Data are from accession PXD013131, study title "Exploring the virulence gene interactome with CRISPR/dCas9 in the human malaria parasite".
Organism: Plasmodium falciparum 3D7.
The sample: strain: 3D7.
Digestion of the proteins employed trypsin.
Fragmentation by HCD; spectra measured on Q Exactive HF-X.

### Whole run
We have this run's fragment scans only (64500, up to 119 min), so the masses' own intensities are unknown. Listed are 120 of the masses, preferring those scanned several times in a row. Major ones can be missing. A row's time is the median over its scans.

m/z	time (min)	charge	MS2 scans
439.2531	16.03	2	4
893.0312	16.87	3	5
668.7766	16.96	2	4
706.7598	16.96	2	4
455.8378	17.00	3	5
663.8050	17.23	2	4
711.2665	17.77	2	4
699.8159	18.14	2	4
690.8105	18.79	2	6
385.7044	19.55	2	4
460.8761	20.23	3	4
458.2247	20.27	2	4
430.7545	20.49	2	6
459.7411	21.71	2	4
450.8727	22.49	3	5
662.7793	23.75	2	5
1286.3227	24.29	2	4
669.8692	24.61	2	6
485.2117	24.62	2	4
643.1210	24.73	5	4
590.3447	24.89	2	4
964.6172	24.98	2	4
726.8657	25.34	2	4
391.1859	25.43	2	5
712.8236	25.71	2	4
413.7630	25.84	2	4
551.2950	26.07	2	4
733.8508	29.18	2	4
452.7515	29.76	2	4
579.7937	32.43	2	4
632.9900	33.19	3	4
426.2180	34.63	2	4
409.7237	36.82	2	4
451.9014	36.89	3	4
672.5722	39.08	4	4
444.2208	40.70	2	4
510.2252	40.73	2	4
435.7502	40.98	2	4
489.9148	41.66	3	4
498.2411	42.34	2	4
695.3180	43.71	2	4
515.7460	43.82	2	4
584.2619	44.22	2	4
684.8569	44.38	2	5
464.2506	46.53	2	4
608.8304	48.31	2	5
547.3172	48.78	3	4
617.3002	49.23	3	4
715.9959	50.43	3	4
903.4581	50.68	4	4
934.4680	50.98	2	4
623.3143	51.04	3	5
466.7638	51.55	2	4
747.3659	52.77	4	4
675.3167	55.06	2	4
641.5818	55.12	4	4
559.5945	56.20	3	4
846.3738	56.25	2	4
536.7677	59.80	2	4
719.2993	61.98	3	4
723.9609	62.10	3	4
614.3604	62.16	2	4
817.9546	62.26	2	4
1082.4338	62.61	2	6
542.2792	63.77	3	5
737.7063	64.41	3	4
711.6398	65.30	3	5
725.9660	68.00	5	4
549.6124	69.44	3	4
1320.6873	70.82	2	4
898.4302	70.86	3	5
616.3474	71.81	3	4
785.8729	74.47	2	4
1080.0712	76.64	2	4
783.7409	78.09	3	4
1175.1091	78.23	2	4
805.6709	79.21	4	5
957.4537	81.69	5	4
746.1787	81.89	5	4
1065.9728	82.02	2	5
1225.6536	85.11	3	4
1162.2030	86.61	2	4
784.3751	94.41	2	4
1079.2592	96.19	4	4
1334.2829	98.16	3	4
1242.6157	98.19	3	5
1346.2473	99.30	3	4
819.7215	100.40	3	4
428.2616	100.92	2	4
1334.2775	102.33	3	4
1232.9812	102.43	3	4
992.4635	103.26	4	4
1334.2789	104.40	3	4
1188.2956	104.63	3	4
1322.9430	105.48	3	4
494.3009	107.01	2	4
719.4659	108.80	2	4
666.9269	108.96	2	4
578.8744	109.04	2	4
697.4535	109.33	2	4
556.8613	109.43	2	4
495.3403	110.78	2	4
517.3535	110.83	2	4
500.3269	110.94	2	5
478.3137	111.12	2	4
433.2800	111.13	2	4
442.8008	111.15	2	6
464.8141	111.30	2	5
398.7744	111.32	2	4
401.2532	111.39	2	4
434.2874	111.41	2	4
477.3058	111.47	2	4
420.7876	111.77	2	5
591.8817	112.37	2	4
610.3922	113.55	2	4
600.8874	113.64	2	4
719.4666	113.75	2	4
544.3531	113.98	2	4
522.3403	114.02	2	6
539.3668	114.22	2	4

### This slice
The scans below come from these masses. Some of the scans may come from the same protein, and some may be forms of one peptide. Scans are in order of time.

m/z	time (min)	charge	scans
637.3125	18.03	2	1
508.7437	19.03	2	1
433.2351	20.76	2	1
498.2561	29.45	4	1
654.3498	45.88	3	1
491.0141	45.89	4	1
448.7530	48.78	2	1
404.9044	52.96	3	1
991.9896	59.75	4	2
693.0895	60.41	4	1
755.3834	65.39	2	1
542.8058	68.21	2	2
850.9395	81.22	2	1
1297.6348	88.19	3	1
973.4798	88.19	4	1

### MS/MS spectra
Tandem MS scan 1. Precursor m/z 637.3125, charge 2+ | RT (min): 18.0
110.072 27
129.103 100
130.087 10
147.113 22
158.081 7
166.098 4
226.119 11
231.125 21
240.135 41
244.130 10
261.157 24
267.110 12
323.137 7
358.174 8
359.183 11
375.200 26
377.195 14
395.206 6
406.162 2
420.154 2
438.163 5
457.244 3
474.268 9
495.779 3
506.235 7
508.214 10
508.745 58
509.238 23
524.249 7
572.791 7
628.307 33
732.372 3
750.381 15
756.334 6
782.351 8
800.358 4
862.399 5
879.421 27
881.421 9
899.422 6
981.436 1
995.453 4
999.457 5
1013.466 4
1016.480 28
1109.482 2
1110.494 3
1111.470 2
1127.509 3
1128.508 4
Top hit: EKHEEFVNNK [0.99]
Source protein: Peroxiredoxin (PF3D7_1027300, Q8IJD0)
Assigned peaks:
110.072 imm. H
129.103 y1-H2O
130.087 y1-NH3
147.113 y1
240.135 b2-H2O
244.130 y2-NH3
261.157 y2
267.110 internal HE
358.174 y3-NH3
375.200 y3
377.195 b3-H2O
395.206 b3
406.162 internal EEF
457.244 y4-NH3
474.268 y4
506.235 b4-H2O
508.745 y8++
524.249 b4
572.791 y9++
628.307 prec-H2O++
732.372 y6-H2O
750.381 y6
782.351 b6-H2O
800.358 b6
862.399 y7-NH3
879.421 y7
881.421 b7-H2O
899.422 b7
995.453 b8-H2O
999.457 y8-NH3
1013.466 b8
1016.480 y8
1110.494 b9-NH3
1127.509 b9
1128.508 b9 13C

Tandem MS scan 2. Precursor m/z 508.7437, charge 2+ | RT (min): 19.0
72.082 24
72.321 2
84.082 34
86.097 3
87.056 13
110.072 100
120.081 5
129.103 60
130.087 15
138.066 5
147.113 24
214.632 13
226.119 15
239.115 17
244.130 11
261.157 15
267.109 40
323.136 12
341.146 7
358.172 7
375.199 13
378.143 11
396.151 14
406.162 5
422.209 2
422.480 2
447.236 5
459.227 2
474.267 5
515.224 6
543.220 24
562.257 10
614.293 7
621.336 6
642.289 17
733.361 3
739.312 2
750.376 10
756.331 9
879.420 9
Compared with scan 1, this peptide measures about 257.14 Da lighter. The peaks in common include scan 1's y1, y2, y3, y4, y6 and y7. Shifted by that mass: that scan's b4 to 267.109 (b2 here), b6 to 543.220 (b4 here), b7 to 642.289 (b5 here), b8 to 756.331 (b6 here).
Top hit: HEEFVNNK [0.99]
Source protein: Peroxiredoxin (PF3D7_1027300, Q8IJD0)
Assigned peaks:
72.082 imm. V
84.082 imm. K-NH3
87.056 imm. N
110.072 imm. H
120.081 imm. F
129.103 y1-H2O
130.087 y1-NH3
147.113 y1
239.115 a2
244.130 y2-NH3
261.157 y2
267.109 b2
358.172 y3-NH3
375.199 y3
378.143 b3-H2O
396.151 b3
406.162 internal EEF
474.267 y4
515.224 a4
543.220 b4
614.293 a5
621.336 y5
642.289 b5
739.312 b6-NH3
750.376 y6
756.331 b6
879.420 y7

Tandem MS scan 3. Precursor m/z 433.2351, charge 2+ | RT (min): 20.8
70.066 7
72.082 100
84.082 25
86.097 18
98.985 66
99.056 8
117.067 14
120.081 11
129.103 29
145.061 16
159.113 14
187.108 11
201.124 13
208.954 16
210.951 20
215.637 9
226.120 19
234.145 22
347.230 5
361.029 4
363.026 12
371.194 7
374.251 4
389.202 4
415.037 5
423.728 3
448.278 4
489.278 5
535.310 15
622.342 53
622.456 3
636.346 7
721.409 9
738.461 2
Top hit: GSVSSTISK [0.99]
Source protein: Peroxiredoxin (PF3D7_1027300, Q8IJD0)
Assigned peaks:
72.082 imm. V
84.082 imm. K-NH3
86.097 imm. L/I
117.067 a2
129.103 y1-H2O
145.061 b2
159.113 internal SV-CO
187.108 internal SV
201.124 internal IS
215.637 y4-H2O++
226.120 b3-H2O
234.145 y2
347.230 y3
389.202 internal SSTI
448.278 y4
535.310 y5
622.342 y6
721.409 y7

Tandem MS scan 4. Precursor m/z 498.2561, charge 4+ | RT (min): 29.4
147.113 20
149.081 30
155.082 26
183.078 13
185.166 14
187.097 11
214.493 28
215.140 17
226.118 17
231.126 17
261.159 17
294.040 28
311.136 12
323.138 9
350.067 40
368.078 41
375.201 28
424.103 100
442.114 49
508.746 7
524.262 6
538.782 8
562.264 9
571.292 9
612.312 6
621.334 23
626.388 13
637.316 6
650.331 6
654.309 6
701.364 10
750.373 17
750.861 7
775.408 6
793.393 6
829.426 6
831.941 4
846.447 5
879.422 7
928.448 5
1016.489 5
Compared with scan 1, this peptide measures about 716.38 Da heavier. Recurring here: scan 1's y1, y2, y3, y6, y7, y8 and y8++.
Top hit: QAELFKEKHEEFVNNK [0.99]
Source protein: Peroxiredoxin (PF3D7_1027300, Q8IJD0)
Assigned peaks:
147.113 y1
183.078 b2-NH3
261.159 y2
311.136 b3-H2O
375.201 y3
508.746 y8++
571.292 b5-H2O
612.312 b10-NH3++
621.334 y5
637.316 y10++
701.364 y11++
750.373 y6
829.426 b7-NH3
846.447 b7
879.422 y7
1016.489 y8

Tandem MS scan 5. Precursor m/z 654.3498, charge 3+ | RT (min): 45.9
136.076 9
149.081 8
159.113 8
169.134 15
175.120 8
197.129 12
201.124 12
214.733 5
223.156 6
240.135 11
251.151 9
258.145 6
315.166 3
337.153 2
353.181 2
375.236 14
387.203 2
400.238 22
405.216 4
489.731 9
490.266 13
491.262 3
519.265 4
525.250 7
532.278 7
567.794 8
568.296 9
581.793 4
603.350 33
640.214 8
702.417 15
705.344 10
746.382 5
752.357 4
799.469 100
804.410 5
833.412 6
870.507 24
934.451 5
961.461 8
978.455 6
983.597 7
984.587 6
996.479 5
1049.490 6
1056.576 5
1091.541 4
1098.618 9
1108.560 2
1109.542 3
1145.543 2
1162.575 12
Top hit: KEFSENKDIAPVIDVTR [0.99]
Source protein: 60S ribosomal protein L27a, putative (PF3D7_0618300, C6KT23)
Assigned peaks:
169.134 internal PV-CO
175.120 y1
197.129 internal PV
201.124 internal VT
240.135 b2-H2O
258.145 b2
375.236 y3
387.203 b3-H2O
400.238 y7++
405.216 b3
489.731 b8++
490.266 y4
581.793 b10++
603.350 y5
702.417 y6
799.469 y7
870.507 y8
978.455 b8
983.597 y9
1091.541 b9
1098.618 y10
1145.543 b10-NH3
1162.575 b10

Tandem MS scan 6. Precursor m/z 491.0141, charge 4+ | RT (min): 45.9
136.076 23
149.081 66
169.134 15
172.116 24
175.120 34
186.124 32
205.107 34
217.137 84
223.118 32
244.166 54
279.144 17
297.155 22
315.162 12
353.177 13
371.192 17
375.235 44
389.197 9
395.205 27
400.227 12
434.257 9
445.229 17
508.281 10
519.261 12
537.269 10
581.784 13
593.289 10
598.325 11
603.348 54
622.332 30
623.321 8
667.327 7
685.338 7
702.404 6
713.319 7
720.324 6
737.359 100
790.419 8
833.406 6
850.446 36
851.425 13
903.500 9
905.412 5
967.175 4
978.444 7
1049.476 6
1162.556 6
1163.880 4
The same neutral mass as scan 5, at another charge and at about the same time. The peaks in common include that scan's b8, b10, b10++, y1, y3, y5, y6 and y7++.
Top hit: KEFSENKDIAPVIDVTR [0.90]
Source protein: 60S ribosomal protein L27a, putative (PF3D7_0618300, C6KT23)
Assigned peaks:
175.120 y1
375.235 y3
400.227 y7++
537.269 b9-H2O++
581.784 b10++
603.348 y5
702.404 y6
978.444 b8
1162.556 b10
Another precursor seems to contribute: NVTDHINIESISK [z=3] - b3 315.162, y4 434.257, y7 790.419, y8 903.500

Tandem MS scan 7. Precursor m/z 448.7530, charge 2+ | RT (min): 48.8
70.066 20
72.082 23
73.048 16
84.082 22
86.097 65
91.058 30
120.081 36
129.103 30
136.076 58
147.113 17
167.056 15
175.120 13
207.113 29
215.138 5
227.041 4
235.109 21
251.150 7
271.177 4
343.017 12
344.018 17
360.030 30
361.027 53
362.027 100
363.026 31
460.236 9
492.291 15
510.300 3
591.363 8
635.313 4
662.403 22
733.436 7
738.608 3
Top hit: YAAVGFIR [0.99]
Source protein: T-cell immunomodulatory protein homolog (PFE1445c, Q8I3H7)
Assigned peaks:
72.082 imm. V
86.097 imm. L/I
120.081 imm. F
136.076 imm. Y
175.120 y1
207.113 a2
235.109 b2
271.177 y2-NH3
492.291 y4
591.363 y5
662.403 y6
733.436 y7

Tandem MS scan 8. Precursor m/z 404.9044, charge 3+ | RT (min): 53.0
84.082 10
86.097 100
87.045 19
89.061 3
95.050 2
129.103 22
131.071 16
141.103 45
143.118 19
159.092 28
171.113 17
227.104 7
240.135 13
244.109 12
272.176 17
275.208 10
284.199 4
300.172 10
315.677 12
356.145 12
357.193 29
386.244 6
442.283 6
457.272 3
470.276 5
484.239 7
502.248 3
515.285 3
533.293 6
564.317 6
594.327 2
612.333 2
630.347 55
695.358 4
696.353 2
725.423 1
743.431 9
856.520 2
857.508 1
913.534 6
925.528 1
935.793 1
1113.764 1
Top hit: LWGLLPEEKK [0.99]
Source protein: 60S ribosomal protein L27a, putative (PF3D7_0618300, C6KT23)
Assigned peaks:
84.082 imm. K-NH3
86.097 imm. L/I
129.103 y1-H2O
143.118 internal GL-CO
159.092 imm. W
171.113 internal GL
227.104 internal PE
244.109 internal WG
272.176 a2
275.208 y2
284.199 internal GLL
300.172 b2
315.677 y5++
356.145 internal PEE
357.193 b3
386.244 y3-H2O
442.283 a4
457.272 y8++
470.276 b4
484.239 internal PEEK
515.285 y4-H2O
533.293 y4
612.333 y5-H2O
630.347 y5
725.423 y6-H2O
743.431 y6
856.520 y7
913.534 y8

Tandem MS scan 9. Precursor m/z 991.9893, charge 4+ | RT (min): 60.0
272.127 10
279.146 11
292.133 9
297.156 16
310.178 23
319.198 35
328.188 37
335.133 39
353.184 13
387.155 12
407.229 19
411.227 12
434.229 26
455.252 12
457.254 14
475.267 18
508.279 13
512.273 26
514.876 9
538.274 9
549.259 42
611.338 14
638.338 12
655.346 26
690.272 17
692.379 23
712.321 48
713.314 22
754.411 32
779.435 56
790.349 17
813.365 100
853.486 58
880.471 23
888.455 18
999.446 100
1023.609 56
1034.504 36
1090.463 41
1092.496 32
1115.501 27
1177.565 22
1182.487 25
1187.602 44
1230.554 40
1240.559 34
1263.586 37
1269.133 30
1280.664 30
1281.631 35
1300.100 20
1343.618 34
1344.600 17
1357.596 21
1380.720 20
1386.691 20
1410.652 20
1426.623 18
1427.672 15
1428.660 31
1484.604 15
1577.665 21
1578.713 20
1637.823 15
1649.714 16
Top hit: VEVLNHNGETTSFYNEVEKHKENNEGIVVFTYPK [0.90]
Source protein: Peroxiredoxin (PF3D7_1027300, Q8IJD0)
Assigned peaks:
310.178 b3-H2O
328.188 b3
407.229 y3
475.267 y8-NH3++
508.279 y4
655.346 y5
692.379 b6
754.411 y6
853.486 y7
1177.565 b11-NH3
1187.602 y20++
1263.586 b12-H2O
1269.133 y21++
1281.631 b12
1380.720 y12
1410.652 b13-H2O
1428.660 b13
1637.823 y14

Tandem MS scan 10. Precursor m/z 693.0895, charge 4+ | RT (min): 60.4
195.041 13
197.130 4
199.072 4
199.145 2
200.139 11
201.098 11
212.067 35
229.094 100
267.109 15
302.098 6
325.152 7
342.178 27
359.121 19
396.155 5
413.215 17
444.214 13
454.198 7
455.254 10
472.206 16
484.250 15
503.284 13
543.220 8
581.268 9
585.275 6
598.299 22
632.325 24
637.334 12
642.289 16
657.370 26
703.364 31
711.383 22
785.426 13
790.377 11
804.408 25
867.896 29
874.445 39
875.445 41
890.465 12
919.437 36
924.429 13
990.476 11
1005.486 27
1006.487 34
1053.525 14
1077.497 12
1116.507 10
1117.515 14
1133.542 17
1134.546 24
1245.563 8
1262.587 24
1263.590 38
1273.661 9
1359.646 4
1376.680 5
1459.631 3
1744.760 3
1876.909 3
Relative to scan 2, the neutral mass is about 1752.86 Da heavier. The peaks in common include scan 2's b2, b3, b4 and b5.
Top hit: HEEFVNNKYVVYGLSADTAEDQLK [0.99]
Source protein: Peroxiredoxin (PF3D7_1027300, Q8IJD0)
Assigned peaks:
267.109 b2
396.155 b3
503.284 y4
543.220 b4
581.268 b9++
632.325 y5
642.289 b5
703.364 y6
790.377 b13++
804.408 y7
919.437 y8
990.476 y9
1077.497 y10
Another precursor seems to contribute: NNIGADDIEQMYLNAHEK [z=3] - b2 229.094, b3 342.178, y3 413.215, y4 484.250, y6 711.383, y7 874.445, y8 1005.486, y9 1133.542, y10 1262.587

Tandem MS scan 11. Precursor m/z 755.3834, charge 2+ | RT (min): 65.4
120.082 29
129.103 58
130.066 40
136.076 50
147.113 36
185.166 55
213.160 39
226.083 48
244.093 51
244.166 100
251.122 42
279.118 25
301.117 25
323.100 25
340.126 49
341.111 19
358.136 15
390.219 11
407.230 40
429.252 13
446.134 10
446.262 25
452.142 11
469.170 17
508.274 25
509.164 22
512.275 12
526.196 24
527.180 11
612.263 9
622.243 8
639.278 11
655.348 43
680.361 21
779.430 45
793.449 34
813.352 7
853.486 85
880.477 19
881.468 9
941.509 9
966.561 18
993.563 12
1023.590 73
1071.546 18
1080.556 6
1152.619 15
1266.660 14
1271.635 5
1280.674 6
Against scan 9, the neutral mass is about 2455.18 Da lighter. Shared peaks include that scan's y3, y4, y5 and y7.
Top hit: ENNEGIVVFTYPK [0.99]
Source protein: Peroxiredoxin (PF3D7_1027300, Q8IJD0)
Assigned peaks:
120.082 imm. F
129.103 y1-H2O
136.076 imm. Y
147.113 y1
185.166 internal IV-CO
213.160 internal IV
226.083 b2-H2O
244.093 b2
244.166 y2
301.117 internal NEG
340.126 b3-H2O
341.111 b3-NH3
358.136 b3
407.230 y3
469.170 b4-H2O
508.274 y4
526.196 b5-H2O
527.180 b5-NH3
639.278 b6-H2O
655.348 y5
853.486 y7
966.561 y8
1023.590 y9

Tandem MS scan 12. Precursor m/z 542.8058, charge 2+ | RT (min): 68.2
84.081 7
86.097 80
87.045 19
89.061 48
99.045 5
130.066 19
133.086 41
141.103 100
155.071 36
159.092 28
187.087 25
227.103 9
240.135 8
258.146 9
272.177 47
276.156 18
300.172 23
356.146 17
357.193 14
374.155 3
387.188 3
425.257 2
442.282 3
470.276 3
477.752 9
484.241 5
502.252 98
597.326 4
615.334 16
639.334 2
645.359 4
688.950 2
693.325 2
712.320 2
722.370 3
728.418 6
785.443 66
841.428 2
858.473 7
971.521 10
Relative to scan 8, this peptide measures about 128.09 Da lighter. Recurring here: that scan's b2, b3 and b4. Moved by the same mass: scan 8's y5 to 502.252 (y4 here), y6 to 615.334 (y5 here), y7 to 728.418 (y6 here), y8 to 785.443 (y7 here).
Top hit: LWGLLPEEK [0.99]
Source protein: 60S ribosomal protein L27a, putative (PF3D7_0618300, C6KT23)
Assigned peaks:
84.081 imm. K-NH3
86.097 imm. L/I
159.092 imm. W
227.103 internal PE
258.146 y2-H2O
272.177 a2
276.156 y2
300.172 b2
356.146 internal PEE
357.193 b3
387.188 y3-H2O
442.282 a4
470.276 b4
477.752 y8-NH3++
484.241 y4-H2O
502.252 y4
597.326 y5-H2O
615.334 y5
728.418 y6
785.443 y7
971.521 y8

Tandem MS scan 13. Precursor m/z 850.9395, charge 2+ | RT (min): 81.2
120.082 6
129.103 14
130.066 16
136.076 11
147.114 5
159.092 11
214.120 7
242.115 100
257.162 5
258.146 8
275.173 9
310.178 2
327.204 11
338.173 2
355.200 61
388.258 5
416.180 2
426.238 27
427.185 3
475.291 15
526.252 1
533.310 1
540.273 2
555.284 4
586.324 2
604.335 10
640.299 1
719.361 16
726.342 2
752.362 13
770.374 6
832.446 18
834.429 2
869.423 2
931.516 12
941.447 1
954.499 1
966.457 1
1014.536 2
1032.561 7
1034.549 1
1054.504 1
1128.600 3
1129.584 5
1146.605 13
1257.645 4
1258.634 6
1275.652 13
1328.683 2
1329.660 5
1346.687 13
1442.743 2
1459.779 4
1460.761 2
Top hit: [+42.0106]-AQLAENTVLDESIQK [0.99]
Source protein: Peroxiredoxin (PF3D7_1027300, Q8IJD0)
Assigned peaks:
129.103 y1-H2O
147.114 y1
214.120 a2
242.115 b2
257.162 y2-H2O
258.146 y2-NH3
275.173 y2
327.204 a3
338.173 b3-NH3
355.200 b3
388.258 y3
416.180 internal AENT
426.238 b4
475.291 y4
555.284 b5
586.324 y5-H2O
604.335 y5
719.361 y6
752.362 b7-H2O
770.374 b7
832.446 y7
931.516 y8
1032.561 y9
1128.600 y10-H2O
1129.584 y10-NH3
1146.605 y10
1257.645 y11-H2O
1258.634 y11-NH3
1275.652 y11
1328.683 y12-H2O
1329.660 y12-NH3
1346.687 y12
1442.743 y13-NH3
1459.779 y13

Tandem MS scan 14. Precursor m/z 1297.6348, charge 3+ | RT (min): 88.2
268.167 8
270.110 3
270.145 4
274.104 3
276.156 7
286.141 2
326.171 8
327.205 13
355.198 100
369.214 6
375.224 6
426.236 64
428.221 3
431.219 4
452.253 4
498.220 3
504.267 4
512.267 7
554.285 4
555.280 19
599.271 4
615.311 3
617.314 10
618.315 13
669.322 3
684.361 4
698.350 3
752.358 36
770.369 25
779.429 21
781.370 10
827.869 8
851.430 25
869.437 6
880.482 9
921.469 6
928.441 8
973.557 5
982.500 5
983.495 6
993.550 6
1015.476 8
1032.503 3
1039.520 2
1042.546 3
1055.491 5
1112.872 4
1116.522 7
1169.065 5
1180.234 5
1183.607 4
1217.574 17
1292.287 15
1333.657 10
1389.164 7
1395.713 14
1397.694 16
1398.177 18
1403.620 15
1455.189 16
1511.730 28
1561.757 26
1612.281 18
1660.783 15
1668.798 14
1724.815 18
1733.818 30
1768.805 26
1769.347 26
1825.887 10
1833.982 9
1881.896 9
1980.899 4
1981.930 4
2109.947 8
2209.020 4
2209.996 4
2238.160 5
Compared with scan 13, the neutral mass is about 2190.02 Da heavier. Shared peaks include scan 13's b3, b4, b5 and b7.
Top hit: [+42.0106]-AQLAENTVLDESIQKVEVLNHNGETTSFYNEVEK [0.99]
Source protein: Peroxiredoxin (PF3D7_1027300, Q8IJD0)
Assigned peaks:
276.156 y2
327.205 a3
355.198 b3
375.224 y3
426.236 b4
504.267 y4
555.280 b5
618.315 y5
669.322 b6
752.358 b7-H2O
770.369 b7
781.370 y6
827.869 y14++
851.430 b8-H2O
869.437 b8
928.441 y7
1015.476 y8
1055.491 y18++
1116.522 y9
1169.065 y20++
1217.574 y10
1389.164 y24-NH3++
1397.694 y24++
1403.620 y12
1455.189 y25++
1511.730 y26++
1668.798 y29++
1724.815 y30-NH3++
1768.805 y15
1881.896 y16
1980.899 y17
2109.947 y18
2209.020 y19

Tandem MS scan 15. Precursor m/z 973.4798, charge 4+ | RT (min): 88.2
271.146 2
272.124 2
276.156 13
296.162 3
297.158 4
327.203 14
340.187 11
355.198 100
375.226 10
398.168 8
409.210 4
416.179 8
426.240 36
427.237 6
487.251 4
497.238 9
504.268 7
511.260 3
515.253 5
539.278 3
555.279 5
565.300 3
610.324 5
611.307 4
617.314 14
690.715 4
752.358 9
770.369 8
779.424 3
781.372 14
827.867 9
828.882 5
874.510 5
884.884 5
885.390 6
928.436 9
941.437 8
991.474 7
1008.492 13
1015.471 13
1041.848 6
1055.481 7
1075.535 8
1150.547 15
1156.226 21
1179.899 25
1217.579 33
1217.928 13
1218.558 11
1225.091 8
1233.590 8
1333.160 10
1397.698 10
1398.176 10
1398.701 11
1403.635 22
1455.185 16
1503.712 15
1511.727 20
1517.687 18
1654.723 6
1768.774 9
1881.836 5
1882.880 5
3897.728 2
Same neutral mass as scan 14, in a different charge state and at about the same time. The peaks in common include that scan's y10, y12, y14++, y15, y18++, y24++, y25++ and y26++.
Top hit: [+42.0106]-AQLAENTVLDESIQKVEVLNHNGETTSFYNEVEK [0.99]
Source protein: Peroxiredoxin (PF3D7_1027300, Q8IJD0)
Assigned peaks:
276.156 y2
327.203 a3
355.198 b3
375.226 y3
398.168 internal SFY
409.210 b4-NH3
416.179 internal AENT
426.240 b4
504.268 y4
555.279 b5
752.358 b7-H2O
770.369 b7
781.372 y6
827.867 y14++
884.884 y15++
885.390 y15++ 13C
928.436 y7
941.437 y16++
1015.471 y8
1055.481 y18++
1217.579 y10
1333.160 y23++
1397.698 y24++
1403.635 y12
1455.185 y25++
1511.727 y26++
1517.687 y13
1654.723 y14
1768.774 y15
1881.836 y16

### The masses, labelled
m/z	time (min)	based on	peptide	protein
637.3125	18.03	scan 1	EKHEEFVNNK	Peroxiredoxin (Q8IJD0)
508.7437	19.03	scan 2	HEEFVNNK	Peroxiredoxin (Q8IJD0)
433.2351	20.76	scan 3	GSVSSTISK	Peroxiredoxin (Q8IJD0)
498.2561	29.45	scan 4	QAELFKEKHEEFVNNK	Peroxiredoxin (Q8IJD0)
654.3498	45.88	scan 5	KEFSENKDIAPVIDVTR	60S ribosomal protein L27a, putative (C6KT23)
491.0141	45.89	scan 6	KEFSENKDIAPVIDVTR	60S ribosomal protein L27a, putative (C6KT23)
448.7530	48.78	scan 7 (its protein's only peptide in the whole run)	YAAVGFIR	PFE1445c (rests on one peptide)
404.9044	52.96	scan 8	LWGLLPEEKK	60S ribosomal protein L27a, putative (C6KT23)
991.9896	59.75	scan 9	VEVLNHNGETTSFYNEVEKHKENNEGIVVFTYPK	Peroxiredoxin (Q8IJD0)
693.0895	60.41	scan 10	HEEFVNNKYVVYGLSADTAEDQLK	Peroxiredoxin (Q8IJD0)
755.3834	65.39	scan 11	ENNEGIVVFTYPK	Peroxiredoxin (Q8IJD0)
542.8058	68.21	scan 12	LWGLLPEEK	60S ribosomal protein L27a, putative (C6KT23)
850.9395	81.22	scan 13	[+42.0106]-AQLAENTVLDESIQK	Peroxiredoxin (Q8IJD0)
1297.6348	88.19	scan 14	[+42.0106]-AQLAENTVLDESIQKVEVLNHNGETTSFYNEVEK	Peroxiredoxin (Q8IJD0)
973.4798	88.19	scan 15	[+42.0106]-AQLAENTVLDESIQKVEVLNHNGETTSFYNEVEK	Peroxiredoxin (Q8IJD0)

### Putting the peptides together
- Scans 1, 2, 3, 4, 9, 10, 11, 13, 14 and 15: 9 peptides of Peroxiredoxin (PF3D7_1027300, Q8IJD0). These scans cover residues 2-50, 59-90 and 225-233 of its 393 residues.
- Scans 5, 6, 8 and 12: 3 peptides of 60S ribosomal protein L27a, putative (PF3D7_0618300, C6KT23). These scans cover residues 78-104 of its 148 residues.